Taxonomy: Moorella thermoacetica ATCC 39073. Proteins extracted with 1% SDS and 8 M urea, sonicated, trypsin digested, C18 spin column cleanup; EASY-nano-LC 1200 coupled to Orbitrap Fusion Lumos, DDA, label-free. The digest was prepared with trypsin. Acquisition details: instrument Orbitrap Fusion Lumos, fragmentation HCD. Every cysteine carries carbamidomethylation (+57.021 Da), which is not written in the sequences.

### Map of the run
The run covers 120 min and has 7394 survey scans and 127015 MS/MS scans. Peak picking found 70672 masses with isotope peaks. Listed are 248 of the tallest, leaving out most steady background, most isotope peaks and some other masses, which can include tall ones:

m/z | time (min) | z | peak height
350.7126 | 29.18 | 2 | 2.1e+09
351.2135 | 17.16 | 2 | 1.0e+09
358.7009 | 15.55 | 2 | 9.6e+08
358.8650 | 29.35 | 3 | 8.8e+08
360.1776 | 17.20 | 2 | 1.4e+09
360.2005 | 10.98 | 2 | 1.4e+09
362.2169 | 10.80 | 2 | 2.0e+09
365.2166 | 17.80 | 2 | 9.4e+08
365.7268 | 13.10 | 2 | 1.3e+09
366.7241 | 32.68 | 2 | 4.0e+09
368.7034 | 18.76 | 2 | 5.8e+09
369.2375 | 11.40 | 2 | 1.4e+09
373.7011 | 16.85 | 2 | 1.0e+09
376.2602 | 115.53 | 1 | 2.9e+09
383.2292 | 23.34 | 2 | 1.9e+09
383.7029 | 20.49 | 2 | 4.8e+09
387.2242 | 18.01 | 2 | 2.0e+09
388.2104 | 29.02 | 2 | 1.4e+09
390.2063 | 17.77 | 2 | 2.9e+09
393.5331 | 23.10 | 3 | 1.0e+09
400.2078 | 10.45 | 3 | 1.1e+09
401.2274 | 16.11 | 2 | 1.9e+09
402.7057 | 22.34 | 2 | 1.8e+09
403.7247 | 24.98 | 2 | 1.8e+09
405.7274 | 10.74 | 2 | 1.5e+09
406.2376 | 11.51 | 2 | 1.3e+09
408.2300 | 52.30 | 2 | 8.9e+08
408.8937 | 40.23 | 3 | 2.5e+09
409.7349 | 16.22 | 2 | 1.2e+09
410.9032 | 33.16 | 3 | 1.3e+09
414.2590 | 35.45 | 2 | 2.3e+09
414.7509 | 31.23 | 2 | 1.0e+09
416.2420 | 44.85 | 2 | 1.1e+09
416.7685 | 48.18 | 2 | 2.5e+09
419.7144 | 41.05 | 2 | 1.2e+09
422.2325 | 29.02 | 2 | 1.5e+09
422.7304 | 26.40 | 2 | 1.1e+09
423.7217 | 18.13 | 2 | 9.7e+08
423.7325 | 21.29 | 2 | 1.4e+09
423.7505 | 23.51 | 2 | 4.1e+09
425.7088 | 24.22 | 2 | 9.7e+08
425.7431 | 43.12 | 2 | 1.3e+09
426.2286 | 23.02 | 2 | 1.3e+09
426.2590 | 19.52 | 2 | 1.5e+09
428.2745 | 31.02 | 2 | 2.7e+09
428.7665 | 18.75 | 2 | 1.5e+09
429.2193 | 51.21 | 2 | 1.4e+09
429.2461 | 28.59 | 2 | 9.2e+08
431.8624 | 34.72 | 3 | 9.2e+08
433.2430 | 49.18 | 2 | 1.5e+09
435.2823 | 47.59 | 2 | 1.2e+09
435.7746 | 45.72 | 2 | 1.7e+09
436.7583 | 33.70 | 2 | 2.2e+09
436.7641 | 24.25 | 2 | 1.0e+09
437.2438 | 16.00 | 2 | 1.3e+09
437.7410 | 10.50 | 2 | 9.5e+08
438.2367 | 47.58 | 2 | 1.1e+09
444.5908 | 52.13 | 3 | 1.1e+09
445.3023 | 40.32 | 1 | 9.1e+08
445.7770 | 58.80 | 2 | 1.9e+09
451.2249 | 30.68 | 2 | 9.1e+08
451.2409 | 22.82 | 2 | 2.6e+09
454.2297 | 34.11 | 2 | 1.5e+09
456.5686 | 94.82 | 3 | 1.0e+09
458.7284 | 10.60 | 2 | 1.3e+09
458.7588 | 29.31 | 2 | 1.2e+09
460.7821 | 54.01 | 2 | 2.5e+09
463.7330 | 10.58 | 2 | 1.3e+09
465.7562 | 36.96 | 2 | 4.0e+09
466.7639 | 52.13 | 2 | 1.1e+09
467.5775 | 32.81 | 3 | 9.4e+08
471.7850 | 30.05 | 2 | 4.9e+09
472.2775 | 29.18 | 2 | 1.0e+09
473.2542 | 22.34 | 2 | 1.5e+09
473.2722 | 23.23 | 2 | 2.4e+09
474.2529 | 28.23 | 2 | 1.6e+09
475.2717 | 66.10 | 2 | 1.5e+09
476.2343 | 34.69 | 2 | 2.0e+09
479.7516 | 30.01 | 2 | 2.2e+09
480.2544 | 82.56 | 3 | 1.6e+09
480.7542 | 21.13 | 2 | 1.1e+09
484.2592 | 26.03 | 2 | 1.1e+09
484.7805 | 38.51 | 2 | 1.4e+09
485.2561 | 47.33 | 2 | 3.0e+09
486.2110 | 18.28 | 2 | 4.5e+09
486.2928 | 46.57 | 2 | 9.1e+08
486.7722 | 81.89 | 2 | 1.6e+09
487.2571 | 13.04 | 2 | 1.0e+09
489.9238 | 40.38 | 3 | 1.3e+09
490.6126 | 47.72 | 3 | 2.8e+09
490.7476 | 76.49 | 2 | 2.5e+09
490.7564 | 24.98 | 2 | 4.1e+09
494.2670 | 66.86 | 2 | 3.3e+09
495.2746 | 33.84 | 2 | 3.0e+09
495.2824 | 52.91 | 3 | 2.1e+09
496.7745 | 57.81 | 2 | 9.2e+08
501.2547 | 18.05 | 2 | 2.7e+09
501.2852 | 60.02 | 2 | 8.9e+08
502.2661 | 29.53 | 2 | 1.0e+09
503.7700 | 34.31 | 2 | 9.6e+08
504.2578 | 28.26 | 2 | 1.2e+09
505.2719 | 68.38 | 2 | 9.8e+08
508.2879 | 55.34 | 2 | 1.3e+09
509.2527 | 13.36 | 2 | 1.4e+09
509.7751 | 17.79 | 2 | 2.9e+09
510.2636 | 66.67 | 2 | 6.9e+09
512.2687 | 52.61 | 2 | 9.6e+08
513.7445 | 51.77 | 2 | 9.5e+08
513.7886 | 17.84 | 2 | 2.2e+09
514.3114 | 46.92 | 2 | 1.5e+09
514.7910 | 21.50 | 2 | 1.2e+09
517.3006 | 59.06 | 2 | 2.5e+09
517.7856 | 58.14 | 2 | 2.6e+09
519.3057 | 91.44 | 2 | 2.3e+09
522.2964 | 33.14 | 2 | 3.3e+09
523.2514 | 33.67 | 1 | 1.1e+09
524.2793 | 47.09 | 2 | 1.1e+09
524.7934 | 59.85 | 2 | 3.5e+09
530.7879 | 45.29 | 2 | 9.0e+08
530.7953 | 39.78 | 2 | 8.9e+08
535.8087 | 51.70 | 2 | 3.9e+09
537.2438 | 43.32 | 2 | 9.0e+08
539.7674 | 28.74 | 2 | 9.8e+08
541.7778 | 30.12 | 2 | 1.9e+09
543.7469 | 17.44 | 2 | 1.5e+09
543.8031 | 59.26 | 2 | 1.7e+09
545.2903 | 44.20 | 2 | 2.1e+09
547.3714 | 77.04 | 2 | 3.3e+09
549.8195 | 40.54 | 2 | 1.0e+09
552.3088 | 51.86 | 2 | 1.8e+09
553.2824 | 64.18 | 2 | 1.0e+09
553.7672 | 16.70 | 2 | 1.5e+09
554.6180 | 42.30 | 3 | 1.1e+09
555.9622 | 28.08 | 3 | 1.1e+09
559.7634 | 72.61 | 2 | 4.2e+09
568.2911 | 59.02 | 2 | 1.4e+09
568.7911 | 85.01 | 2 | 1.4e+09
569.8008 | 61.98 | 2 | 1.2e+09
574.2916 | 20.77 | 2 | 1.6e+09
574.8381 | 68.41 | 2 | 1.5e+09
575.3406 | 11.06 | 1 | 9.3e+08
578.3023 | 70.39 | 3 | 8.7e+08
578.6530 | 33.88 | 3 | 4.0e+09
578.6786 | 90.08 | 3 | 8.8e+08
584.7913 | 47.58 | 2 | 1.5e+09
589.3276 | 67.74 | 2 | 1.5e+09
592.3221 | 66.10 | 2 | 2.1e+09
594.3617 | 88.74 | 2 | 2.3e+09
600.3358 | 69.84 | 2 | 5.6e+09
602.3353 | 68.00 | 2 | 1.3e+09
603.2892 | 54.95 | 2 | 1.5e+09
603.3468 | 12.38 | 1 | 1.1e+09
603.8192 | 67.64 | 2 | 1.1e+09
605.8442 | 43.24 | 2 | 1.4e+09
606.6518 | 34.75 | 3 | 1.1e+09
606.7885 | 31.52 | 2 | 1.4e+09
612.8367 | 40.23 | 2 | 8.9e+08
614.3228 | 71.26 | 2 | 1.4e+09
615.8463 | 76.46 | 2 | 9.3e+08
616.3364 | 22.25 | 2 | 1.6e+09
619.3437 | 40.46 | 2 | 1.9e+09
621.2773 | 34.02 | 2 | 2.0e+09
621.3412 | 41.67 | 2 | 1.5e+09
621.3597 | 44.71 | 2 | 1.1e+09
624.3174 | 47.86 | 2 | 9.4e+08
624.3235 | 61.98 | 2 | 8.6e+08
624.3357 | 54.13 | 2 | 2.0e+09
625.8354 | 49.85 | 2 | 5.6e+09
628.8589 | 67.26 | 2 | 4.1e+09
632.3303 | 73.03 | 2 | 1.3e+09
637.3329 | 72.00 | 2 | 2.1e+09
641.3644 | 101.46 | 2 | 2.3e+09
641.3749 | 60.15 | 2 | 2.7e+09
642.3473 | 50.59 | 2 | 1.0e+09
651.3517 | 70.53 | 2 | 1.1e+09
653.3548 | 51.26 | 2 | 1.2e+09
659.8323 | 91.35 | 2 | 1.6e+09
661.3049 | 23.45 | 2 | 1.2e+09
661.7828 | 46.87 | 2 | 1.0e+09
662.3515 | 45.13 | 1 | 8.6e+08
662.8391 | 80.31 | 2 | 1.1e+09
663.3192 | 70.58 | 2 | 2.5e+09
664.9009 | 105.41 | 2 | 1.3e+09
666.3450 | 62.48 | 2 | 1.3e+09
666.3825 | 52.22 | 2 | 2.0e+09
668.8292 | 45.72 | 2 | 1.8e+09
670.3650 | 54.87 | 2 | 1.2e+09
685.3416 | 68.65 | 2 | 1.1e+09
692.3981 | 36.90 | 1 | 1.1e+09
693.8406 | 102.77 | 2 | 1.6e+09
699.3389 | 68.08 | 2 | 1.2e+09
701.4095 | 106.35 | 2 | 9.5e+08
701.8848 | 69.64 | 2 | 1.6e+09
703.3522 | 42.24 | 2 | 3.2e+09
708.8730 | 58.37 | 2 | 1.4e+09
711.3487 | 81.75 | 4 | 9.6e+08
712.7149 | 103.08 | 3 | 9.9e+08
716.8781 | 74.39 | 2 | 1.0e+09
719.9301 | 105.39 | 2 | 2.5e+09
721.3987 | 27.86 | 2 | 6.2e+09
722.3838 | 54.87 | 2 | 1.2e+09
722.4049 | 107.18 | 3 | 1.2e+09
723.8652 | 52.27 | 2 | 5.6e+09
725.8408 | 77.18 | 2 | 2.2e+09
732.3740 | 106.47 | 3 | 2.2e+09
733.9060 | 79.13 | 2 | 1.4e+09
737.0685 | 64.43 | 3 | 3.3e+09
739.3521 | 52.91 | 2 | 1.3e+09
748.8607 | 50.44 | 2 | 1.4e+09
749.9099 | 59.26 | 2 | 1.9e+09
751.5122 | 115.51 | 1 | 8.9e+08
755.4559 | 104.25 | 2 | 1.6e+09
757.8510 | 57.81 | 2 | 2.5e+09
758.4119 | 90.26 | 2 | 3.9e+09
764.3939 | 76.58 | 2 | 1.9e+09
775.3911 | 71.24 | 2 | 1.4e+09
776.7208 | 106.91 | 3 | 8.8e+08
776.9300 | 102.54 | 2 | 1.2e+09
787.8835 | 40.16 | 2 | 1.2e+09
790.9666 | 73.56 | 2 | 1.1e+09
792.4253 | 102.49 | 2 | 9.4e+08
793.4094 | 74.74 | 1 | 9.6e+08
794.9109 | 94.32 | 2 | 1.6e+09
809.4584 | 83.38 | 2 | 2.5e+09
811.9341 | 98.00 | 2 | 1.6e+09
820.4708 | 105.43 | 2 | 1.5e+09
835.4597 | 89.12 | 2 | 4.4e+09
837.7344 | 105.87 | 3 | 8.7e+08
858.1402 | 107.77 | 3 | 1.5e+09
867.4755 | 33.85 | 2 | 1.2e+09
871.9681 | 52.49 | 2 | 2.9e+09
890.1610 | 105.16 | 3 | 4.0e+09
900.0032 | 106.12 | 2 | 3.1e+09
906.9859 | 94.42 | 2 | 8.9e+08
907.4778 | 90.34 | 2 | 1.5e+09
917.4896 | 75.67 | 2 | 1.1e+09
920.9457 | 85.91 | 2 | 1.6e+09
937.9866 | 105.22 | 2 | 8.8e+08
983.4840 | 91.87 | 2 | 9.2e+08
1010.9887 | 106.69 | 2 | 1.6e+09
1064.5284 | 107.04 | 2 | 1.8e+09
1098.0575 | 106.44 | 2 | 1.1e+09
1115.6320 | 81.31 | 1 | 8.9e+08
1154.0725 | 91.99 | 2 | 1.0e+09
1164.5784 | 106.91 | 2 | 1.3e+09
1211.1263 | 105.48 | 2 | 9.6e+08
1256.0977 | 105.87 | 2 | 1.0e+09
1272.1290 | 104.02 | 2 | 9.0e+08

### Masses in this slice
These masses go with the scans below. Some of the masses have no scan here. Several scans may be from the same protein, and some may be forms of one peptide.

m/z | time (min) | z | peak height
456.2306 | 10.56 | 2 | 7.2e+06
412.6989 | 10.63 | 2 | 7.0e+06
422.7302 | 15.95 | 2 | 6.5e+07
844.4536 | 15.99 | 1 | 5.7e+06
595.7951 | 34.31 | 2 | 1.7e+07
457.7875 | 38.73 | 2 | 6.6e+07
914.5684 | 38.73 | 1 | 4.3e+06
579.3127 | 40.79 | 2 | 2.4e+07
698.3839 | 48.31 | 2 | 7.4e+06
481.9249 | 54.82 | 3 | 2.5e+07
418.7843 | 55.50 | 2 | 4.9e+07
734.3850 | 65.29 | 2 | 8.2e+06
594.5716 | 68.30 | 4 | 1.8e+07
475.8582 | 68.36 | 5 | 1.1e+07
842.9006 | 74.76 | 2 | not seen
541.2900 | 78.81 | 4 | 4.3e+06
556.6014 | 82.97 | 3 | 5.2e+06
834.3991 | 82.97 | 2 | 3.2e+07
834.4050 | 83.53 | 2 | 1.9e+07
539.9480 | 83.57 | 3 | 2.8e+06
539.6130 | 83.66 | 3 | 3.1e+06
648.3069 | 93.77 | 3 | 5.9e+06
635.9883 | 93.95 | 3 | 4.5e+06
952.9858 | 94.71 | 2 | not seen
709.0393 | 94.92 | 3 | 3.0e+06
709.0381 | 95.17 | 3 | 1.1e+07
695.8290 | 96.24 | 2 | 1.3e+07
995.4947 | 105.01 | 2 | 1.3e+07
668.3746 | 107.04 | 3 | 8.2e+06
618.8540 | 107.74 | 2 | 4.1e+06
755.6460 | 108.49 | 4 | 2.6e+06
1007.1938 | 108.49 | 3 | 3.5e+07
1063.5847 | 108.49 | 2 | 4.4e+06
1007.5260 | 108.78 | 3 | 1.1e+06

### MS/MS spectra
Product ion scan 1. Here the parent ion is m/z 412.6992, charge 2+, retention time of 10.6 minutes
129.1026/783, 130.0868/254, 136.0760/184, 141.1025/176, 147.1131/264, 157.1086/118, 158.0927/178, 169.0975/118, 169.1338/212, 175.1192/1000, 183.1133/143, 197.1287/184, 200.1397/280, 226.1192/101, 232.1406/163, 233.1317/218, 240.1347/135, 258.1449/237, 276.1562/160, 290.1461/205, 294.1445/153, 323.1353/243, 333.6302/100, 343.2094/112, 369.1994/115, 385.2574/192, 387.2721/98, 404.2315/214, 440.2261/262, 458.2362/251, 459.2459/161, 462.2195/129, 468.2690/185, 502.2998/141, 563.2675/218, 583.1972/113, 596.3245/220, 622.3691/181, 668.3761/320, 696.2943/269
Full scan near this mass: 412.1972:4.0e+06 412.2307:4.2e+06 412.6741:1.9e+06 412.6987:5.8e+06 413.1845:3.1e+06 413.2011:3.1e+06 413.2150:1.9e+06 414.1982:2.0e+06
Annotation: y1 (175.12); y2 (290.15); y6 (696.29); y1-H2O (157.11); y1-NH3 (158.09); b2-NH3 (169.10)
Top hit: KGFSDDR
Confidence: tentative

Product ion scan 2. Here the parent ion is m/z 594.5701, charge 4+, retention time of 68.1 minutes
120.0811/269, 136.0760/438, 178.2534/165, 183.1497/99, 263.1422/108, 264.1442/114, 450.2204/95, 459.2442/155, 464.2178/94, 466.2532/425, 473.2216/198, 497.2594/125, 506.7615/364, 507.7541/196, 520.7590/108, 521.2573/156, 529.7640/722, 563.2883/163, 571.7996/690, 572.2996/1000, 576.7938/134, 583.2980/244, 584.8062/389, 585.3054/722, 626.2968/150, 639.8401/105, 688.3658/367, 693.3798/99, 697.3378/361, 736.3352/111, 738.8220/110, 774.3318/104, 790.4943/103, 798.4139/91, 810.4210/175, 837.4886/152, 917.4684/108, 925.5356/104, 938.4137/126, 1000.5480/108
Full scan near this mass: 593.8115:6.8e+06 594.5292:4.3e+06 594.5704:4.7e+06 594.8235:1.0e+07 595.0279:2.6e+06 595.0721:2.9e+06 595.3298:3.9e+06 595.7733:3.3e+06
Annotation: y4 (466.25); y6 (693.38); y8 (917.47); y8++ (459.24); y10++ (583.30); y11++ (639.84); y12++ (688.37); y14++ (798.41); b8 (837.49); b9 (1000.55); imm. F (120.08); imm. Y (136.08)
Top hit: TTILHTLGYPLTFSHNIPHGR
Confidence: good

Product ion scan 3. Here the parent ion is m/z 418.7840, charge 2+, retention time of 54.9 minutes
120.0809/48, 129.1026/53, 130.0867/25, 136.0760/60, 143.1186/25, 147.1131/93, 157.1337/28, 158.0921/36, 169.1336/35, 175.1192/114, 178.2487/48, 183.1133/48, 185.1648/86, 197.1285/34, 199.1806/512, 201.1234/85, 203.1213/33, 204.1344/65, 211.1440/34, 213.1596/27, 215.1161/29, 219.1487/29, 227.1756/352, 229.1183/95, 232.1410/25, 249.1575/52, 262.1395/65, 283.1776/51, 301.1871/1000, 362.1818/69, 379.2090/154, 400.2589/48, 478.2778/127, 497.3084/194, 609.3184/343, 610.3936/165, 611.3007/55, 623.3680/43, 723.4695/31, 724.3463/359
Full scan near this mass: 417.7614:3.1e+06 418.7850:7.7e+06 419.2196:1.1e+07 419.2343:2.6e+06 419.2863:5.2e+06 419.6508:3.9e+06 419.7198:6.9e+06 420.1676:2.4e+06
Annotation: y1 (147.11); y2 (204.13); y3 (301.19); y4 (400.26); y5 (497.31); y5++ (249.16); y6 (610.39); y7 (723.47); b2 (227.18); y1-H2O (129.10); y1-NH3 (130.09); y3-H2O (283.18); a2 (199.18); int PV-CO (169.13); int PV (197.13); int LP (211.14)
Top hit: LLLPVPGK
Confidence: firm
Another precursor seems to contribute: IDMVFGR, charge 2, m/z 419.22; its peaks: y1 (175.12); b2 (229.12); y2 (232.14); y3 (379.21); y4 (478.28); y5 (609.32); y6 (724.35)

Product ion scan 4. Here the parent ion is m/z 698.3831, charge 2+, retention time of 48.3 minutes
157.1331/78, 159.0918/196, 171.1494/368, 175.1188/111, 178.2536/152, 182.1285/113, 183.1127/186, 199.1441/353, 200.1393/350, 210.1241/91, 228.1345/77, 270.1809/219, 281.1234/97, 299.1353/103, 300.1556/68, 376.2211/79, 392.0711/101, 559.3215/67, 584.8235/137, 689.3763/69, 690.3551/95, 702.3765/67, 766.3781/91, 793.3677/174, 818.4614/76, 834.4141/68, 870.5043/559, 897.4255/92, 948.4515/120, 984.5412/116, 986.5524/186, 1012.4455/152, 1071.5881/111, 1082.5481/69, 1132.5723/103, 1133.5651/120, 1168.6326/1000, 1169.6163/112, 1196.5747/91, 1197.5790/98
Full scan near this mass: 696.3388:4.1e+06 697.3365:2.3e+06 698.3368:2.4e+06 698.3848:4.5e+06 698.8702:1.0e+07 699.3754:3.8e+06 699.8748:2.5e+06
Annotation: y1 (175.12); y5 (559.32); y8 (870.50); y9 (984.54); y10 (1071.59); y11 (1168.63); y11++ (584.82); b2 (228.13); b2-H2O (210.12); a2 (200.14); precursor-H2O++ (689.38); int VV-CO (171.15); int VV (199.14); int PSN-H2O (281.12); int PSN (299.14)
Top hit: QVPSNPTLEVVGR
Confidence: firm

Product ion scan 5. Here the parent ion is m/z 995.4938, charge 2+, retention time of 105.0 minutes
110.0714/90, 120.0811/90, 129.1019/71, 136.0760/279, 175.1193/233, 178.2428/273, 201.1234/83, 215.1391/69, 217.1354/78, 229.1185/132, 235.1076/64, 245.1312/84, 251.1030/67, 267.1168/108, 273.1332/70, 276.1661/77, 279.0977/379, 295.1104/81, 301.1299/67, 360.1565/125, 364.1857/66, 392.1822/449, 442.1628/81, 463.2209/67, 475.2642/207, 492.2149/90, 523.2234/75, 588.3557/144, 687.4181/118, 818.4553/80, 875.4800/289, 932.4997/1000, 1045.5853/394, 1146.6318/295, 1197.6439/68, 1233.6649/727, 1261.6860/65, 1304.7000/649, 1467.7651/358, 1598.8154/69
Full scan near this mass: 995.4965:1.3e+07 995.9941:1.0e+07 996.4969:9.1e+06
Annotation: y1 (175.12); y2 (276.17); y4 (475.26); y6 (687.42); y7 (818.46); y8 (875.48); y9 (932.50); y10 (1045.59); y11 (1146.63); y12 (1233.66); y13 (1304.70); y14 (1467.77); y15 (1598.82); b2 (279.10); b3 (392.18); b4 (523.22); a2 (251.10); a3 (364.19); int DL-CO (201.12); int TL (215.14); int LM-CO (217.14); int DL (229.12); int YA (235.11); int LM (245.13); int MY-CO (267.12); int MY (295.11); int DLM (360.16); imm. Y (136.08)
Top hit: YDLMYASTLGGMVIAQTR
Confidence: firm

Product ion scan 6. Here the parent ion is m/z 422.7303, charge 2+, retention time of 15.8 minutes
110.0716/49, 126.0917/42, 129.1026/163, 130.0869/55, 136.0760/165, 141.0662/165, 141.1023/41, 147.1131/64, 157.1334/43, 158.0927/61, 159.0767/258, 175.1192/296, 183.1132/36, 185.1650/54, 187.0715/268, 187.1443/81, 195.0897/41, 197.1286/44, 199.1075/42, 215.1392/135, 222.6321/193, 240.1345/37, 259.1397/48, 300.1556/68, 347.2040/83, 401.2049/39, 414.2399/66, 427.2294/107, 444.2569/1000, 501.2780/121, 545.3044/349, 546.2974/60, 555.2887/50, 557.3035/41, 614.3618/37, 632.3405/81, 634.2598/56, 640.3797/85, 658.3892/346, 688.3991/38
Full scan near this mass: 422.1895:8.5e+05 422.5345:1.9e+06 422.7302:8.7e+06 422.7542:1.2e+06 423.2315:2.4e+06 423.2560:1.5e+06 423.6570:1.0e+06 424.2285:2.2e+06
Annotation: y1 (175.12); y3 (347.20); y4 (444.26); y4++ (222.63); y5 (545.30); y6 (658.39); b2 (187.07); b3 (300.16); b4 (401.20); y1-NH3 (158.09); y2-NH3 (259.14); y4-NH3 (427.23); y6-H2O (640.38); a2 (159.08); int LT-CO (187.14); int LT-H2O (197.13); int TP (199.11); int LT (215.14)
Top hit: GELTPATR
Confidence: firm

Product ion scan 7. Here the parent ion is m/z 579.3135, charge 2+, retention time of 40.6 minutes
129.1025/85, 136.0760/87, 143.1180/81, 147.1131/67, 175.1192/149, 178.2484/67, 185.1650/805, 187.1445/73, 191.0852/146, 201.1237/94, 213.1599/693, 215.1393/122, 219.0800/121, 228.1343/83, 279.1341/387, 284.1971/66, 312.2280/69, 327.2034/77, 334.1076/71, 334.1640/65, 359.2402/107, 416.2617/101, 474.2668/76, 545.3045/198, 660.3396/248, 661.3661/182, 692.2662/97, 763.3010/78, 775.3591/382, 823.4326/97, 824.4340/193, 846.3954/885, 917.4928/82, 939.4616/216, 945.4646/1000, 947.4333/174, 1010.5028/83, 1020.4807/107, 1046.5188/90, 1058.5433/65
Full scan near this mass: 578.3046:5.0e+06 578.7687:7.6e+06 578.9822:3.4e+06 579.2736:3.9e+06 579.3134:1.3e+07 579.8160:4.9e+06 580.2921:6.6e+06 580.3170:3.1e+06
Annotation: y1 (175.12); y4 (416.26); y5 (545.30); y7 (775.36); y8 (846.40); y9 (945.46); y10 (1058.54); b2 (213.16); b3 (312.23); a2 (185.17); int LVA (284.20)
Top hit: VLVADDEAGLR
Confidence: firm
Another precursor seems to contribute: M(ox)ADYSVDIAR, charge 2, m/z 578.77; its peaks: b2 (219.08); b3 (334.11); y3 (359.24); y4 (474.27); y7 (823.43)

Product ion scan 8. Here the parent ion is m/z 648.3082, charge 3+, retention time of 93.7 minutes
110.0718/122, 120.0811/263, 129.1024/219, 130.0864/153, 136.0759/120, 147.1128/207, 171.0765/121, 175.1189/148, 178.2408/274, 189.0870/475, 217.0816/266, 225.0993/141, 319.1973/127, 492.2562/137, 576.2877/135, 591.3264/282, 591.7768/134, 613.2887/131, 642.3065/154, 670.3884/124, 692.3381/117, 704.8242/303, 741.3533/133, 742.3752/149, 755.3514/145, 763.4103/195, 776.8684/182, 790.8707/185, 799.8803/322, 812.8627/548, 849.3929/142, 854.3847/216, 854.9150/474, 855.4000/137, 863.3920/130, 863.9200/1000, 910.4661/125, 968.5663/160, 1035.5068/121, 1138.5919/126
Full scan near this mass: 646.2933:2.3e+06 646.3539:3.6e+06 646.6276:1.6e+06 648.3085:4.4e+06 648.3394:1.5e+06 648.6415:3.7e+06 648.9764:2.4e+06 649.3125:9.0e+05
Annotation: none
Top hit: unassigned

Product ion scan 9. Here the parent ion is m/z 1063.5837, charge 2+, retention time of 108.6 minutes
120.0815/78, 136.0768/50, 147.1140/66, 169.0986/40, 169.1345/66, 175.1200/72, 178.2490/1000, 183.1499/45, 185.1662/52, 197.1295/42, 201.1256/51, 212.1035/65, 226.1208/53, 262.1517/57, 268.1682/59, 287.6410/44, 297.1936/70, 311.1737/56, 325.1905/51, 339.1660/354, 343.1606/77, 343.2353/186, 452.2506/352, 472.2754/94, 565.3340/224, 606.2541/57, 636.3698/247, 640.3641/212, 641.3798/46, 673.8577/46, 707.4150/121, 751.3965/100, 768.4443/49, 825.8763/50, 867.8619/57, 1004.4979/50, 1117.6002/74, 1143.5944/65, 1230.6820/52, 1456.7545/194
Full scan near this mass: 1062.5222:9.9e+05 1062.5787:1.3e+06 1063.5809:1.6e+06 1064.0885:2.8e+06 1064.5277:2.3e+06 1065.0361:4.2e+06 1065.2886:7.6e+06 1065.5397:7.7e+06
Annotation: y1 (147.11); y3 (343.24); y4 (472.28); y6 (640.36); y10 (1143.59); b4 (339.17); b5 (452.25); b6 (565.33); b7 (636.37); b8 (707.42); y7-NH3 (751.40); a4 (311.17); int PA (169.10); int PV-CO (169.13); int PV (197.13); int QP (226.12); imm. F (120.08); imm. Y (136.08)
Top hit: AN(-nh3)GLLLAAYLEFVQPAEPVK
Confidence: fair

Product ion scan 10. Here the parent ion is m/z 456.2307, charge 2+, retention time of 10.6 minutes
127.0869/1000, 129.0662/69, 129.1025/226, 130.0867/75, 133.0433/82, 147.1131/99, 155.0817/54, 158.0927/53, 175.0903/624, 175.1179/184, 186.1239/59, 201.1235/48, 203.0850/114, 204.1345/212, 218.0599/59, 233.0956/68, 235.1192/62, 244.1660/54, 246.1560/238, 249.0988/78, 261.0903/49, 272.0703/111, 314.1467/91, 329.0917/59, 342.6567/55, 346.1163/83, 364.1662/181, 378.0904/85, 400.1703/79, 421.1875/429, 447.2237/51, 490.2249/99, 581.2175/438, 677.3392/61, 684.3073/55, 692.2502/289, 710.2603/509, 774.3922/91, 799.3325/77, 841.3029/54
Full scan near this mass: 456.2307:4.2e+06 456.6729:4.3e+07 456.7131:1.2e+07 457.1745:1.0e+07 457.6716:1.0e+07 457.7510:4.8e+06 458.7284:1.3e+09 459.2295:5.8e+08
Annotation: y1 (175.12); y6 (677.34); y7 (774.39); b2 (235.12); y1-NH3 (158.09); precursor-H2O++ (447.22)
Top hit: HPGQVMSR
Confidence: good
Another precursor seems to contribute: AMECGCGK, charge 2, m/z 456.67; its peaks: y1 (147.11); b2 (203.09); y2 (204.13); y3 (364.17); y4 (421.19); y5 (581.22); y6 (710.26); y7 (841.30)

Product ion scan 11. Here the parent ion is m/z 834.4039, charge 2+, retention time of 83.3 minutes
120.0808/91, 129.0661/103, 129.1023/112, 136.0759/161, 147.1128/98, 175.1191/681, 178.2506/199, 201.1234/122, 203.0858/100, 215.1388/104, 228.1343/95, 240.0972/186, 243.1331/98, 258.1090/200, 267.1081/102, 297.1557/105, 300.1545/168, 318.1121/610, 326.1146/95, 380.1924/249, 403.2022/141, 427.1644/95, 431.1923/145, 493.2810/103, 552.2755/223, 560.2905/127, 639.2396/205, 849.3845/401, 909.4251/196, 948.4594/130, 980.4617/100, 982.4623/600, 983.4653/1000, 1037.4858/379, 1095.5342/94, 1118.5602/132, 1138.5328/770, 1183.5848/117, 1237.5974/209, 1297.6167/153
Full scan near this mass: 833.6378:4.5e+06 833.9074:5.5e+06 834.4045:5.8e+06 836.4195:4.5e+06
Annotation: y1 (175.12); y8 (909.43); y9 (980.46); y10 (1037.49); y11 (1138.53); y12 (1237.60); b2 (203.09); b3 (318.11); b4 (431.19); a4 (403.20); int ADL (300.15)
Top hit: MADLVTGASSMAWTAR
Confidence: good

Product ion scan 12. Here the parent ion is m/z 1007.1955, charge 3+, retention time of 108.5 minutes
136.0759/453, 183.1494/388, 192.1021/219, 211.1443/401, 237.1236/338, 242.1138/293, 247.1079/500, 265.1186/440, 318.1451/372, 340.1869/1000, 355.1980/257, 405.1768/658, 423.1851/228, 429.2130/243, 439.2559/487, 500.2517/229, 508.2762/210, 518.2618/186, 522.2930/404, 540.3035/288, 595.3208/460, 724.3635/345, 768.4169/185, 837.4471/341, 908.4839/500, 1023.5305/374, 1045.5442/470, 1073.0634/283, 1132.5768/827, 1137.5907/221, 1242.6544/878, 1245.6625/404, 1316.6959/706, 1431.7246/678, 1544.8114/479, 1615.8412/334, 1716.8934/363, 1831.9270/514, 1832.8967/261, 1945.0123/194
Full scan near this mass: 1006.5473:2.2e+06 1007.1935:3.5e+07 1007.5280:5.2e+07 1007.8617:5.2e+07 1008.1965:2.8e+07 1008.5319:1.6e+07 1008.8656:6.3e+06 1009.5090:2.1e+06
Annotation: y5 (595.32); y6 (724.36); y7 (837.45); y8 (908.48); y9 (1045.54); y10 (1132.58); y11 (1245.66); y12 (1316.70); y13 (1431.72); y14 (1544.81); y15 (1615.84); y16 (1716.89); y17 (1831.93); y18 (1945.01); y19++ (1023.53); y20++ (1073.06); y21++ (1137.59); y23++ (1242.65); b2 (265.12); b4 (423.19); b2-H2O (247.11); b3-H2O (318.15); b4-H2O (405.18); b5-H2O (518.26); a2 (237.12); int LP-CO (183.15); int LP (211.14); int PLE (340.19); int PLEV (439.26); int PLEVT (540.30); imm. Y (136.08)
Top hit: YTASLPLEVTIDTALDALSHAIEGYLSR
Confidence: firm

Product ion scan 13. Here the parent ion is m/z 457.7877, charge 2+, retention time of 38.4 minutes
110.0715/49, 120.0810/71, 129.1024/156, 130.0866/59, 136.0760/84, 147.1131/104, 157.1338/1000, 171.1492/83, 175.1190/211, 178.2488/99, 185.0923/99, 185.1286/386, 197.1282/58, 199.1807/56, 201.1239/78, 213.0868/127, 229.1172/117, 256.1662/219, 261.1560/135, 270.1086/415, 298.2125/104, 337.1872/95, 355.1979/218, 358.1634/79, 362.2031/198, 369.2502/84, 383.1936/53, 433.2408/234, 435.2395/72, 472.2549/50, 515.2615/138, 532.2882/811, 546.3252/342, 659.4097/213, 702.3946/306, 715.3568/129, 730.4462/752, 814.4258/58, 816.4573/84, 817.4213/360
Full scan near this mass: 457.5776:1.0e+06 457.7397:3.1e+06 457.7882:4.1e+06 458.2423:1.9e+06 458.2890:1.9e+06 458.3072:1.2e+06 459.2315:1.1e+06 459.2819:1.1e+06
Annotation: y1 (147.11); y2 (261.16); y3 (362.20); y4 (433.24); y5 (546.33); y6 (659.41); y7 (730.45); b2 (185.13); b3 (256.17); b4 (369.25); y1-H2O (129.10); y1-NH3 (130.09); a2 (157.13); int IAL (298.21)
Top hit: AIALLATNK
Confidence: firm

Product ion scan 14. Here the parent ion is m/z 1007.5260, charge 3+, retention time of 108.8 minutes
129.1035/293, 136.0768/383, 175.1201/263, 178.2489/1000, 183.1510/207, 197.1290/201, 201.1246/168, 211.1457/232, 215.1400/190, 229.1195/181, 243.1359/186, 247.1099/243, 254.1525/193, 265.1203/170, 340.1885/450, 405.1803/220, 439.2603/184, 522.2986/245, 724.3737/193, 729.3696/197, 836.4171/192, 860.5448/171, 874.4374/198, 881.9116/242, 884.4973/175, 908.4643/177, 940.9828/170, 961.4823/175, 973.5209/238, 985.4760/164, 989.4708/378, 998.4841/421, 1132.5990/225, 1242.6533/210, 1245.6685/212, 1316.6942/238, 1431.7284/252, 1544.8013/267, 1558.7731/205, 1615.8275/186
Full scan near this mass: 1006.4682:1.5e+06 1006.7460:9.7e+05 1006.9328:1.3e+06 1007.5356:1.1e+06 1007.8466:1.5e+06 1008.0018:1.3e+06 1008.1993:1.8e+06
Annotation: y1 (175.12); y6 (724.37); y11 (1245.67); y12 (1316.69); y13 (1431.73); y14 (1544.80); y15 (1615.83); y23++ (1242.65); b2 (265.12); b2-H2O (247.11); b4-H2O (405.18); int PLE (340.19); int PLEV (439.26); imm. Y (136.08)
Top hit: YTASLPLEVTIDTALDALSHAIEGYLSR with an M+1 precursor
Confidence: good

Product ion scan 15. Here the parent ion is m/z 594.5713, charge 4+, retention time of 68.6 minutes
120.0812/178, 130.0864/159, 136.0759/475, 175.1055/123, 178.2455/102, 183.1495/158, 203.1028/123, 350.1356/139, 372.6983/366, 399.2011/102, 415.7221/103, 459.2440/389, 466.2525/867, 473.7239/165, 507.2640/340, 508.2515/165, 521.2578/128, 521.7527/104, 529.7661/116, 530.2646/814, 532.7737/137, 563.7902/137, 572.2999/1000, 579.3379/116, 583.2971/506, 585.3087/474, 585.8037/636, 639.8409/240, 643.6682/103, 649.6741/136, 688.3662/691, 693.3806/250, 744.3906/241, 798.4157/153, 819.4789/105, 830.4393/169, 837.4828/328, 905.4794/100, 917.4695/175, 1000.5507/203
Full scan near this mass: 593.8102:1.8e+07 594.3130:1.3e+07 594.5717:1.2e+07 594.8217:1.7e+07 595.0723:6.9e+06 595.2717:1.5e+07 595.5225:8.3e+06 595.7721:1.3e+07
The same precursor as scan 2 and at about the same time. Recurring here: scan 2's y4, y6, y8, y8++, y10++, y11++, y12++ and y14++.
Annotation: y4 (466.25); y5 (579.34); y6 (693.38); y7 (830.44); y7++ (415.72); y8 (917.47); y8++ (459.24); y9++ (532.77); y10++ (583.30); y11++ (639.84); y12++ (688.37); y14++ (798.42); y16++ (905.48); y17+++ (649.67); b2 (203.10); b8 (837.48); b9 (1000.55); b8-H2O (819.48); a2 (175.11); imm. F (120.08); imm. Y (136.08)
Top hit: TTILHTLGYPLTFSHNIPHGR
Confidence: firm

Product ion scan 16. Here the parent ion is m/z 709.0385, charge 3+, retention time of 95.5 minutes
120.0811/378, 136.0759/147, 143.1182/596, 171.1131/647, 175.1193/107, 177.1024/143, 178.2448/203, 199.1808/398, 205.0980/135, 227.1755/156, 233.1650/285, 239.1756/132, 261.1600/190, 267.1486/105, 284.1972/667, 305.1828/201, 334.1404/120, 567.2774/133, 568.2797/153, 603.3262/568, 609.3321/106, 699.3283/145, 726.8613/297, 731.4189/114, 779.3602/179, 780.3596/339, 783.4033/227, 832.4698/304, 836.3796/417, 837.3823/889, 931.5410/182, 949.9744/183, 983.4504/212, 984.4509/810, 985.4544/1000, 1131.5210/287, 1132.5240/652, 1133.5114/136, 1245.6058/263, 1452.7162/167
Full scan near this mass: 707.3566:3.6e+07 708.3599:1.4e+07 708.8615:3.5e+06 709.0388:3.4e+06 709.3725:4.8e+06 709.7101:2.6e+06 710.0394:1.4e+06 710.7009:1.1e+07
Annotation: y1 (175.12); y5 (603.33); y6 (731.42); y7 (832.47); y8 (931.54); y13 (1452.72); y13++ (726.86); y14++ (783.40); y17++ (949.97); b2 (227.18); b3 (284.20); a2 (199.18); int GFE (334.14); imm. F (120.08); imm. Y (136.08)
Top hit: LLGFELGADDYVTKPFSPR
Confidence: firm

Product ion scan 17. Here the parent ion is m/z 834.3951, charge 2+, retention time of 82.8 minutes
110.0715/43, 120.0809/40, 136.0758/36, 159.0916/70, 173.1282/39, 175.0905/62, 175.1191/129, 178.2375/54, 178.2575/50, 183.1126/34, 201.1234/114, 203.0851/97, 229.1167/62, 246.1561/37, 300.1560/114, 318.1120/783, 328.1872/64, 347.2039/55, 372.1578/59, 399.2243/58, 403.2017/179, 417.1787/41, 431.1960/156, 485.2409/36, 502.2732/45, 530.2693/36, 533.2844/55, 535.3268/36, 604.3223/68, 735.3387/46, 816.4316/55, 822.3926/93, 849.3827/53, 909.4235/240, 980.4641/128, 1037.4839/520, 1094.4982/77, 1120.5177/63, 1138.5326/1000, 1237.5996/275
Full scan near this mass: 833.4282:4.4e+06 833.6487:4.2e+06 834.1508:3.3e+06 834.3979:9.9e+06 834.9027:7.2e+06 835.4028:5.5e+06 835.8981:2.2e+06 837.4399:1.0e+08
The same precursor as scan 11. Shared peaks include scan 11's b3, b4, y1, y8, y9, y10, y11 and y12.
Annotation: y1 (175.12); y2 (246.16); y3 (347.20); y4 (533.28); y5 (604.32); y7 (822.39); y8 (909.42); y9 (980.46); y10 (1037.48); y11 (1138.53); y12 (1237.60); b2 (203.09); b3 (318.11); b4 (431.20); b5 (530.27); y11-H2O (1120.52); a2 (175.09); a4 (403.20); a5 (502.27); int VT-CO (173.13); int VT-H2O (183.11); int VT (201.12); int DL (229.12); int ADL (300.16); int DLV (328.19); int ADLV (399.22); imm. W (159.09)
Top hit: MADLVTGASSMAWTAR
Confidence: firm

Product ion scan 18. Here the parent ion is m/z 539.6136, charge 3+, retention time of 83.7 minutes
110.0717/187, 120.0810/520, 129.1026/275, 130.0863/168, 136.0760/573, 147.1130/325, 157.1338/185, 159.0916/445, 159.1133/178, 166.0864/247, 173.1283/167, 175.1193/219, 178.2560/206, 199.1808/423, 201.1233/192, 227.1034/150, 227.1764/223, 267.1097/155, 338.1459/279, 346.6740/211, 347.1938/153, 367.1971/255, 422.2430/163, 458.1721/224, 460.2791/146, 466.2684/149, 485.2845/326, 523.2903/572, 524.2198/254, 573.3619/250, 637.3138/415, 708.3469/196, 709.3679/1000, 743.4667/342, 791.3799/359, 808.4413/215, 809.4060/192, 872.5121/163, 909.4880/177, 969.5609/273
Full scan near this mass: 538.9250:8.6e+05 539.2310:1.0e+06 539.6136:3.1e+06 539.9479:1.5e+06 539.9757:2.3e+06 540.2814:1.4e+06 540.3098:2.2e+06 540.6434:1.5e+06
Annotation: y1 (147.11); y3 (367.20); y4 (466.27); y5 (523.29); y6 (709.37); y7 (808.44); y8 (909.49); b2 (267.11); b3 (338.15); b4 (524.22); b5 (637.31); b6 (708.35); b7 (809.41); y1-H2O (129.10); y1-NH3 (130.09); y6-NH3++ (346.67); b7-H2O (791.38); int TV-CO (173.13); int TV (201.12); imm. H (110.07); imm. Y (136.08); imm. W (159.09)
Top hit: EHAWIATVWGVGYK
Confidence: firm

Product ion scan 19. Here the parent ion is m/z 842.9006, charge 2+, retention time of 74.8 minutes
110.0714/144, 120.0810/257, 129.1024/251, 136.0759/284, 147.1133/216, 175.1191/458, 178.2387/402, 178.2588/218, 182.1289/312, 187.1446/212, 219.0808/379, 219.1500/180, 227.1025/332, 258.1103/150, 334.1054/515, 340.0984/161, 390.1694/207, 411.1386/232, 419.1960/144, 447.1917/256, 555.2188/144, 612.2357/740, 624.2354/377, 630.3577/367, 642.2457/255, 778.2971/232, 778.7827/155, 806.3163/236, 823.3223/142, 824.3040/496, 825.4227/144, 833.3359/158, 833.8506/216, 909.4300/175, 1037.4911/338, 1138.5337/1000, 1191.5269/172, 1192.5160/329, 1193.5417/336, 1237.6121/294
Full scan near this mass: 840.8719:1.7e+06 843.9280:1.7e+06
Annotation: y1 (175.12); y8 (909.43); y10 (1037.49); y11 (1138.53); y12 (1237.61); b2 (219.08); b3 (334.11); b4 (447.19); a4 (419.20)
Top hit: M(ox)ADLVTGASSMAWTAR with an M+1 precursor
Confidence: good

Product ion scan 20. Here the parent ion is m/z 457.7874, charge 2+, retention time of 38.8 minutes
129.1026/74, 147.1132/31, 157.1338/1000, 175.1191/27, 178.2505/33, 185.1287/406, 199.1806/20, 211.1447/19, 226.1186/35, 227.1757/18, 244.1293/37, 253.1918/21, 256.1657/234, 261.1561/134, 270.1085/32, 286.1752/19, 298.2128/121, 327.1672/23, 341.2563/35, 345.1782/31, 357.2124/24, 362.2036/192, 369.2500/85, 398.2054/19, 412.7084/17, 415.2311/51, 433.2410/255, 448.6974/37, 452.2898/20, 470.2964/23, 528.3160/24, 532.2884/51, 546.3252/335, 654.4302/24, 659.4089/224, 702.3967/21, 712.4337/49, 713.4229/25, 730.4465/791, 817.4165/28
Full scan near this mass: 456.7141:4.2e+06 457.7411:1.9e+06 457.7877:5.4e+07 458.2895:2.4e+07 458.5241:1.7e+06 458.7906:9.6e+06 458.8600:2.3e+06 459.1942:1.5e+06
Same precursor as scan 13 and at about the same time. The peaks in common include that scan's b4, y1, y2, y3, y4, y5, y6 and y7.
Annotation: y1 (147.11); y2 (261.16); y3 (362.20); y4 (433.24); y5 (546.33); y6 (659.41); y7 (730.45); b2 (185.13); b3 (256.17); b4 (369.25); y1-H2O (129.10); y2-NH3 (244.13); y3-NH3 (345.18); y4-H2O (415.23); y5-H2O (528.32); y7-H2O (712.43); y7-NH3 (713.42); y7-NH3++ (357.21); a2 (157.13); a4 (341.26); int LL-CO (199.18); int LL (227.18); int LAT (286.18); int IAL (298.21)
Top hit: AIALLATNK
Confidence: firm

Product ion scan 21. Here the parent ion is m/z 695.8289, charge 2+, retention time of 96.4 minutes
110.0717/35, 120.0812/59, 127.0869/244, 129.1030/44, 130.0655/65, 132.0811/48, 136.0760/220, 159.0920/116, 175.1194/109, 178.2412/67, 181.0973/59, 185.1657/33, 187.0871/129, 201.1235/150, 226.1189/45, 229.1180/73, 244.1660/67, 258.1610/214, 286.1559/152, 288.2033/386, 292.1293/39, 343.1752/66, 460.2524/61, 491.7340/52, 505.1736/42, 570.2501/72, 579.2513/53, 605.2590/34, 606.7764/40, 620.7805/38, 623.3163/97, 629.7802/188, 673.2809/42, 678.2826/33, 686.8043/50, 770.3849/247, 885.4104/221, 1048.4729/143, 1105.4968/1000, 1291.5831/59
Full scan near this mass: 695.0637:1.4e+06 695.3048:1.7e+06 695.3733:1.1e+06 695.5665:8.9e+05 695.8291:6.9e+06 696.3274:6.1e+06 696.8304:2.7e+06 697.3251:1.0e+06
Annotation: y1 (175.12); y2 (288.20); y4 (460.25); y5 (623.32); y6 (770.38); y7 (885.41); y8 (1048.47); y9 (1105.50); y10 (1291.58); b2 (286.16); b3 (343.18); a2 (258.16); int DL-CO (201.12); int DL (229.12); imm. F (120.08); imm. Y (136.08); imm. W (159.09)
Top hit: VWGYDFYGDLR
Confidence: firm

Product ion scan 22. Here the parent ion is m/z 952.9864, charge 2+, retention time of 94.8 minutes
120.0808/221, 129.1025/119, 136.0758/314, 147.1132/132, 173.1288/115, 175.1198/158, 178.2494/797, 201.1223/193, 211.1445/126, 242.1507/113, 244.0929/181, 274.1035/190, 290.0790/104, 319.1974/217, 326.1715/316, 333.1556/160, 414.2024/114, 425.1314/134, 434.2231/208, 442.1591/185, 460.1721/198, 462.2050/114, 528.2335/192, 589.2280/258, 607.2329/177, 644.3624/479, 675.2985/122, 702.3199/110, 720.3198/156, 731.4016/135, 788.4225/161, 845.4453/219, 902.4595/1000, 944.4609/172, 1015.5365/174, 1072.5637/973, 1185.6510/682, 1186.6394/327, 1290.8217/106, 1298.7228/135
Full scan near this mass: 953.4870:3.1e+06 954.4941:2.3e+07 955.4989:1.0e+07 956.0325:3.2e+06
Annotation: y1 (147.11); y3 (319.20); y4 (434.22); y6 (644.36); y7 (731.40); y8 (788.42); y9 (845.45); y10 (902.46); y11 (1015.54); y12 (1072.56); y13 (1185.65); y14 (1298.72); b3 (274.10); b5 (460.17); b6 (607.23); b7 (720.32); y1-H2O (129.10); y2-NH3 (201.12); b5-H2O (442.16); b6-H2O (589.23); b7-H2O (702.32); precursor-NH3++ (944.46); int PL (211.14); int GAD (244.09); int PLD (326.17); imm. F (120.08)
Top hit: SEGADFIIGIGGGSPLDTAK
Confidence: firm

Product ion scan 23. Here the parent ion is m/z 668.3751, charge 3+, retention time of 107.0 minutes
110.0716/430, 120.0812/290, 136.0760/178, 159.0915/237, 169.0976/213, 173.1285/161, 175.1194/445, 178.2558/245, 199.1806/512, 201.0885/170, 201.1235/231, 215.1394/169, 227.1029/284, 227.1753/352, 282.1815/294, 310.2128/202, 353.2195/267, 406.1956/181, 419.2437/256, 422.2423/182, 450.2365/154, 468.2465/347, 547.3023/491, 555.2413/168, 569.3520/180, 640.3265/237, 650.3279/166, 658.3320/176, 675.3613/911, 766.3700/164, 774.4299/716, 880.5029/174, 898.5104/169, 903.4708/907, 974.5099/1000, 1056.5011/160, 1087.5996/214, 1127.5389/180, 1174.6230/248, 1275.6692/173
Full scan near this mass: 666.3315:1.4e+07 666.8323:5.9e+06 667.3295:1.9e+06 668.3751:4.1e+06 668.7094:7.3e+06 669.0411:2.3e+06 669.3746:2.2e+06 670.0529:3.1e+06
Annotation: y1 (175.12); y3 (419.24); y4 (547.30); y5 (675.36); y6 (774.43); y7 (903.47); y8 (974.51); y9 (1087.60); y10 (1174.62); y11 (1275.67); b2 (227.18); y5-NH3 (658.33); b3-H2O (310.21); b9-H2O (898.51); a2 (199.18); int TV-CO (173.13); int AE (201.09); int TV (201.12); int LT (215.14)
Top hit: ILTVLGMTSLAEVQQMIR
Confidence: firm

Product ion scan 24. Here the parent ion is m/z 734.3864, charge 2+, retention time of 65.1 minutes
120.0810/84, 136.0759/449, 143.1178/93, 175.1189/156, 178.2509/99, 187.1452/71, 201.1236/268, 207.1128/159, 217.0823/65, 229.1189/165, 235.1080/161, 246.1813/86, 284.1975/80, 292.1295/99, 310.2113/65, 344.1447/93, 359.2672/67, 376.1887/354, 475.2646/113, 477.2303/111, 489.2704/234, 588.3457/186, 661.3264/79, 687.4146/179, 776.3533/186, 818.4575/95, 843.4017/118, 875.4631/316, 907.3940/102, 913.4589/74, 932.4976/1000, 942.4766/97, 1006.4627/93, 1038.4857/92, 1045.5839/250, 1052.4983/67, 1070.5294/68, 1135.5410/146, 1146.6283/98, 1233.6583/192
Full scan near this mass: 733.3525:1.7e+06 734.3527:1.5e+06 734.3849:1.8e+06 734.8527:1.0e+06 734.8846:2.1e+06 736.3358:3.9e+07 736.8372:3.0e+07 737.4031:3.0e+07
Relative to scan 5, the neutral mass is about 522.21 Da lighter. Recurring here: scan 5's y1, y4, y6, y7, y9, y10, y11 and y12.
Annotation: y1 (175.12); y4 (475.26); y5 (588.35); y6 (687.41); y7 (818.46); y9 (932.50); y10 (1045.58); y11 (1146.63); y12 (1233.66); b2 (235.11); a2 (207.11); int VIA (284.20); imm. Y (136.08)
Top hit: YASTLGGMVIAQTR
Confidence: firm

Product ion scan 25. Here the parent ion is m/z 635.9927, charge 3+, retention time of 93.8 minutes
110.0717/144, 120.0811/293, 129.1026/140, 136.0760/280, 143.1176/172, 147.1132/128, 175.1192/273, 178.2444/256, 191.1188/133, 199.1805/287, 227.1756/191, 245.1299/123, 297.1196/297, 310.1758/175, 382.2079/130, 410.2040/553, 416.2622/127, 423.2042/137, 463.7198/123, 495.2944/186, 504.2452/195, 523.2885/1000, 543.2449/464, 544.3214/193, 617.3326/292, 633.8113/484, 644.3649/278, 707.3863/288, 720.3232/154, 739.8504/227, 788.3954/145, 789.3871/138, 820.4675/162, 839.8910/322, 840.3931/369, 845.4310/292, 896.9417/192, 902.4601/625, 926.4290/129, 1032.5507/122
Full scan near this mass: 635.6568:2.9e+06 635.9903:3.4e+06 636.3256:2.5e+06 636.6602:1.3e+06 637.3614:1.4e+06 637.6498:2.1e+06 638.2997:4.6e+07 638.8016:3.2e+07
Annotation: y1 (147.11); y6 (644.36); y9 (845.43); y10 (902.46); b7 (720.32); y1-H2O (129.10); imm. F (120.08)
Top hit: SEGADFIIGIGGGSPLDTAK with an M+1 precursor
Confidence: good

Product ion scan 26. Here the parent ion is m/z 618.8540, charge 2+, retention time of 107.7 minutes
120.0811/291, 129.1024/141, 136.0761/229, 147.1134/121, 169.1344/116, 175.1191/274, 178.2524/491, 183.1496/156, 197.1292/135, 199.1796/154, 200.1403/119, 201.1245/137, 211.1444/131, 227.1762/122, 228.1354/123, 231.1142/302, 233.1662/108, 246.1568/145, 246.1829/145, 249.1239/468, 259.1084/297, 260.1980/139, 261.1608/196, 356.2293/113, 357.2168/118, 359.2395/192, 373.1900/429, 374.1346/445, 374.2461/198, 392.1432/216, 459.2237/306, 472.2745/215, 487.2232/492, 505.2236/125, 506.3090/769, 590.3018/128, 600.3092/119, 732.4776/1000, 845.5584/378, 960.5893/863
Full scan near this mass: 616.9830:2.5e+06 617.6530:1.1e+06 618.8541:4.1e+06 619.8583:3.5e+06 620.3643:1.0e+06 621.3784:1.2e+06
Annotation: y1 (175.12); y2 (246.16); y3 (359.24); y4 (506.31); y6 (732.48); y7 (845.56); y8 (960.59); b3 (392.14); b4 (505.22); b2-H2O (259.11); b3-H2O (374.13); b4-H2O (487.22); b5-H2O (600.31); a2 (249.12); int LL-CO (199.18); int LL (227.18); int LF-CO (233.17); int LF (261.16); int LLF (374.25); imm. F (120.08)
Top hit: EFDLLLFLAR
Confidence: firm

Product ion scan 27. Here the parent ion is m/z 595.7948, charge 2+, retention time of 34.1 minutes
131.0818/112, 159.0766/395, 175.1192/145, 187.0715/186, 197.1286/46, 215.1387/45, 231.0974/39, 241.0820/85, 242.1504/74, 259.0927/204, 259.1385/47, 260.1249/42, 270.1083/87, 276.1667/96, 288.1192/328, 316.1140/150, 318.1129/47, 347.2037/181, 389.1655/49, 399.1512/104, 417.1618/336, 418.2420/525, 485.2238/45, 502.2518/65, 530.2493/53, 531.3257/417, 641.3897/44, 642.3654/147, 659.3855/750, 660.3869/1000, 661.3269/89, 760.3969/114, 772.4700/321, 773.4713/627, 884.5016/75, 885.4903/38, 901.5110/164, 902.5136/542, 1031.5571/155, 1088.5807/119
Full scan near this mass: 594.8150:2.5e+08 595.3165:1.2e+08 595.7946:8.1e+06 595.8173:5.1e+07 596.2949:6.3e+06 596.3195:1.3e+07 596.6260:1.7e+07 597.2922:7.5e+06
Annotation: y1 (175.12); y7 (661.33); y8 (760.40); b2 (187.07); b3 (318.11); a2 (159.08)
Top hit: EGMIVGEAATGR
Confidence: good
Another precursor seems to contribute: TGEEIQIAATR, charge 2, m/z 594.81; its peaks: y2 (276.17); b3 (288.12); y3 (347.20); b4 (417.16); y4 (418.24); b5 (530.25); y5 (531.33); y6 (659.39); y7 (772.47); y8 (901.51)

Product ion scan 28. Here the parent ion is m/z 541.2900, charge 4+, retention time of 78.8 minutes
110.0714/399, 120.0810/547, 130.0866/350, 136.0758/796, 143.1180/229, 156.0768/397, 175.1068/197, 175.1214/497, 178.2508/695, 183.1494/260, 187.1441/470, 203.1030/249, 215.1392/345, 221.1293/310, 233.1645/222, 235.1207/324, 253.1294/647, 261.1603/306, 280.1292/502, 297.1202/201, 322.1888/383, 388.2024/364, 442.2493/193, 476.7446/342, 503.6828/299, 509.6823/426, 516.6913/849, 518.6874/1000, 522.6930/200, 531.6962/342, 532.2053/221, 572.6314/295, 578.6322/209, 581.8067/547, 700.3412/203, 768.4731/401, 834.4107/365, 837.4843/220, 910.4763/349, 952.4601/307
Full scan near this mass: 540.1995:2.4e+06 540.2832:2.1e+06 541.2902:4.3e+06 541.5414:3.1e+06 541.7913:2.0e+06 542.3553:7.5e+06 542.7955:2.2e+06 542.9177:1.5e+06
Compared with scan 2, this peptide measures about 213.12 Da lighter. The peaks in common include scan 2's b8. Shifted by that mass, divided by the ion's charge: scan 2's y4 to 253.13 (y2 here), y12++ to 581.81 (y10++ here).
Annotation: y1 (156.08); y2 (253.13); y8 (952.46); y10++ (581.81); y10+++ (388.20); y15+++ (578.63); b2 (203.10); b8 (837.48); y2-H2O (235.12); a2 (175.11); imm. H (110.07); imm. F (120.08); imm. Y (136.08)
Top hit: TTILHTLGYPLTFSHNIPH
Confidence: good

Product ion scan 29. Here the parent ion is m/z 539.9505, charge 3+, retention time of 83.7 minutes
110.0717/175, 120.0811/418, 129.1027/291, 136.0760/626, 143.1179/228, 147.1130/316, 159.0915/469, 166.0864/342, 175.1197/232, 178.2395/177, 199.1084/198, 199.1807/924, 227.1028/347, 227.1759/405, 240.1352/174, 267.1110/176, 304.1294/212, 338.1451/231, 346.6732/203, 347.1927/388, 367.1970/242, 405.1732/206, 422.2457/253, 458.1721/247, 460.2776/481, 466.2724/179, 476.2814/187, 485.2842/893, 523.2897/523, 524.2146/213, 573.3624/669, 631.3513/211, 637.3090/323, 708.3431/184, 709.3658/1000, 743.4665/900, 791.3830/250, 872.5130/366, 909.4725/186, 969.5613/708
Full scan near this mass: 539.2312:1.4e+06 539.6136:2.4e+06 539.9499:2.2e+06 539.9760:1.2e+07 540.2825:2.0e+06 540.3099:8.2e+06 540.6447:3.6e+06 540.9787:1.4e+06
Annotation: y1 (147.11); y3 (367.20); y4 (466.27); y5 (523.29); y6 (709.37); y8 (909.47); b2 (267.11); b3 (338.15); b5 (637.31); b6 (708.34); y1-H2O (129.10); y6-NH3++ (346.67); y11-H2O++ (631.35); b7-H2O (791.38); imm. H (110.07); imm. Y (136.08); imm. W (159.09)
Top hit: EHAWIATVWGVGYK with an M+1 precursor
Confidence: good

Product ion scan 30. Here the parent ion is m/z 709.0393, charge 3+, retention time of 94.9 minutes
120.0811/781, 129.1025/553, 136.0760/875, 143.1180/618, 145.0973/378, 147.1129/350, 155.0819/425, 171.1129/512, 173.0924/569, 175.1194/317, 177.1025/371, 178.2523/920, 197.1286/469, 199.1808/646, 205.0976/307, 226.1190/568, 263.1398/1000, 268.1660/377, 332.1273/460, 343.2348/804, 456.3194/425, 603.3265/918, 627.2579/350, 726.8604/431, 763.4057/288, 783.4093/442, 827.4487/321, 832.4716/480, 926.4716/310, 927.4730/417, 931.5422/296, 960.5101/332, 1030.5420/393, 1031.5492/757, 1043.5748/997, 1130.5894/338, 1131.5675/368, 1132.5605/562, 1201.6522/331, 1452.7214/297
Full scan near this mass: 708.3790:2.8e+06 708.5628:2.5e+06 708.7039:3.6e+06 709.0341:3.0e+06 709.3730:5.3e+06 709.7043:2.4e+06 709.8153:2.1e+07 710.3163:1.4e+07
Same precursor as scan 16. Shared peaks include that scan's y1, y5, y7, y8, y13, y13++ and y14++.
Annotation: y1 (175.12); y5 (603.33); y7 (832.47); y8 (931.54); y13 (1452.72); y13++ (726.86); y14++ (783.41); b17++ (927.47); a2 (199.18); imm. F (120.08); imm. Y (136.08)
Top hit: LLGFELGADDYVTKPFSPR
Confidence: good

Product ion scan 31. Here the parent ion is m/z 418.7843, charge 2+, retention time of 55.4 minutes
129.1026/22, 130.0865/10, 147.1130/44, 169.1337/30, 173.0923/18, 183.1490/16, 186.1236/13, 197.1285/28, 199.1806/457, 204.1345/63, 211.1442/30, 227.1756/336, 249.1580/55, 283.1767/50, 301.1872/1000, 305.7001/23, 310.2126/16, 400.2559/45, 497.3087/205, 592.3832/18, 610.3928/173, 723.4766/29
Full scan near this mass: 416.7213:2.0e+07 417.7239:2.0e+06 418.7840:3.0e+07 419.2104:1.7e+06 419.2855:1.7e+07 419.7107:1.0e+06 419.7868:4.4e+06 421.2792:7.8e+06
The same precursor as scan 3. Shared peaks include scan 3's y1, y2, y3, y4, y5, y5++, y6 and y7.
Annotation: y1 (147.11); y2 (204.13); y3 (301.19); y4 (400.26); y5 (497.31); y5++ (249.16); y6 (610.39); y6++ (305.70); y7 (723.48); b2 (227.18); y1-H2O (129.10); y1-NH3 (130.09); y2-H2O (186.12); y3-H2O (283.18); a2 (199.18); int PV-CO (169.13); int LP-CO (183.15); int PV (197.13); int LP (211.14); int LPV (310.21)
Top hit: LLLPVPGK
Confidence: firm

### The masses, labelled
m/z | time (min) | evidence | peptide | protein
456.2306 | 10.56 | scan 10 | HPGQVMSR | Stage 0 sporulation protein A homolog (Q2RK95)
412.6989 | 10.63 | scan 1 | KGFSDDR (uncertain) | Iron-containing alcohol dehydrogenase (Q2RJQ1), if the peptide is right
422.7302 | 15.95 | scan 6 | GELTPATR | Iron-containing alcohol dehydrogenase (Q2RJQ1)
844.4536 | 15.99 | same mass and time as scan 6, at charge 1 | GELTPATR | Iron-containing alcohol dehydrogenase (Q2RJQ1)
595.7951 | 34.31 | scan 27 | EGMIVGEAATGR | Stage 0 sporulation protein A homolog (Q2RK95)
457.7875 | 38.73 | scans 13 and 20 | AIALLATNK | Iron-containing alcohol dehydrogenase (Q2RJQ1)
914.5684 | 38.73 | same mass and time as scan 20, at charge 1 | AIALLATNK | Iron-containing alcohol dehydrogenase (Q2RJQ1)
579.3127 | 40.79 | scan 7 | VLVADDEAGLR | Stage 0 sporulation protein A homolog (Q2RK95)
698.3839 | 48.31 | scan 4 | QVPSNPTLEVVGR | Iron-containing alcohol dehydrogenase (Q2RJQ1)
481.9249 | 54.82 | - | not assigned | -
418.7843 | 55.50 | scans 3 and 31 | LLLPVPGK | Iron-containing alcohol dehydrogenase (Q2RJQ1)
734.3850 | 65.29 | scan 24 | YASTLGGMVIAQTR | Iron-containing alcohol dehydrogenase (Q2RJQ1)
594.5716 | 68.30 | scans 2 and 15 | TTILHTLGYPLTFSHNIPHGR | Iron-containing alcohol dehydrogenase (Q2RJQ1)
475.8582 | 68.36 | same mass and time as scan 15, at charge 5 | TTILHTLGYPLTFSHNIPHGR | Iron-containing alcohol dehydrogenase (Q2RJQ1)
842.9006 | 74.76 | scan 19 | M(ox)ADLVTGASSMAWTAR with an M+1 precursor | Iron-containing alcohol dehydrogenase (Q2RJQ1)
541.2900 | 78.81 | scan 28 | TTILHTLGYPLTFSHNIPH | Iron-containing alcohol dehydrogenase (Q2RJQ1)
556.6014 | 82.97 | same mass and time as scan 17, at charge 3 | MADLVTGASSMAWTAR | Iron-containing alcohol dehydrogenase (Q2RJQ1)
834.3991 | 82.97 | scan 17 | MADLVTGASSMAWTAR | Iron-containing alcohol dehydrogenase (Q2RJQ1)
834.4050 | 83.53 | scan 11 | MADLVTGASSMAWTAR | Iron-containing alcohol dehydrogenase (Q2RJQ1)
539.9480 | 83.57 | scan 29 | EHAWIATVWGVGYK with an M+1 precursor | Stage 0 sporulation protein A homolog (Q2RK95)
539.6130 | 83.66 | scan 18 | EHAWIATVWGVGYK | Stage 0 sporulation protein A homolog (Q2RK95)
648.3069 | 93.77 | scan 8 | not assigned | -
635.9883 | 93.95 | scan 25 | SEGADFIIGIGGGSPLDTAK with an M+1 precursor | Iron-containing alcohol dehydrogenase (Q2RJQ1)
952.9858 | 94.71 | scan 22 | SEGADFIIGIGGGSPLDTAK | Iron-containing alcohol dehydrogenase (Q2RJQ1)
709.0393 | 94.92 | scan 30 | LLGFELGADDYVTKPFSPR | Stage 0 sporulation protein A homolog (Q2RK95)
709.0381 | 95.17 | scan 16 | LLGFELGADDYVTKPFSPR | Stage 0 sporulation protein A homolog (Q2RK95)
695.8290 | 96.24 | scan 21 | VWGYDFYGDLR | Stage 0 sporulation protein A homolog (Q2RK95)
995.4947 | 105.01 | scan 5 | YDLMYASTLGGMVIAQTR | Iron-containing alcohol dehydrogenase (Q2RJQ1)
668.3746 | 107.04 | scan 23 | ILTVLGMTSLAEVQQMIR | Iron-containing alcohol dehydrogenase (Q2RJQ1)
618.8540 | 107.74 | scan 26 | EFDLLLFLAR | Stage 0 sporulation protein A homolog (Q2RK95)
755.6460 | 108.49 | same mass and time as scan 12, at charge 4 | YTASLPLEVTIDTALDALSHAIEGYLSR | Iron-containing alcohol dehydrogenase (Q2RJQ1)
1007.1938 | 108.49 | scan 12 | YTASLPLEVTIDTALDALSHAIEGYLSR | Iron-containing alcohol dehydrogenase (Q2RJQ1)
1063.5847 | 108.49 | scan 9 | AN(-nh3)GLLLAAYLEFVQPAEPVK (uncertain) | Iron-containing alcohol dehydrogenase (Q2RJQ1), if the peptide is right
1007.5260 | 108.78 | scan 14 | YTASLPLEVTIDTALDALSHAIEGYLSR with an M+1 precursor | Iron-containing alcohol dehydrogenase (Q2RJQ1)

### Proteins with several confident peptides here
- Scans 2, 3, 4, 5, 6, 11, 12, 13, 14, 15, 17, 19, 20, 22, 23, 24, 25, 28 and 31: 12 peptides of Iron-containing alcohol dehydrogenase (Moth_1024, Q2RJQ1). These scans cover residues 66-78, 85-113, 177-204, 231-277, 301-326 and 335-350 of its 366 residues. Scans 1 and 9 may belong here too.
- Scans 7, 10, 16, 18, 21, 26, 27, 29 and 30: 7 peptides of Stage 0 sporulation protein A homolog (Moth_0827, Q2RK95). These scans cover residues 35-45, 55-66, 119-137, 188-205, 212-222 and 238-251 of its 256 residues.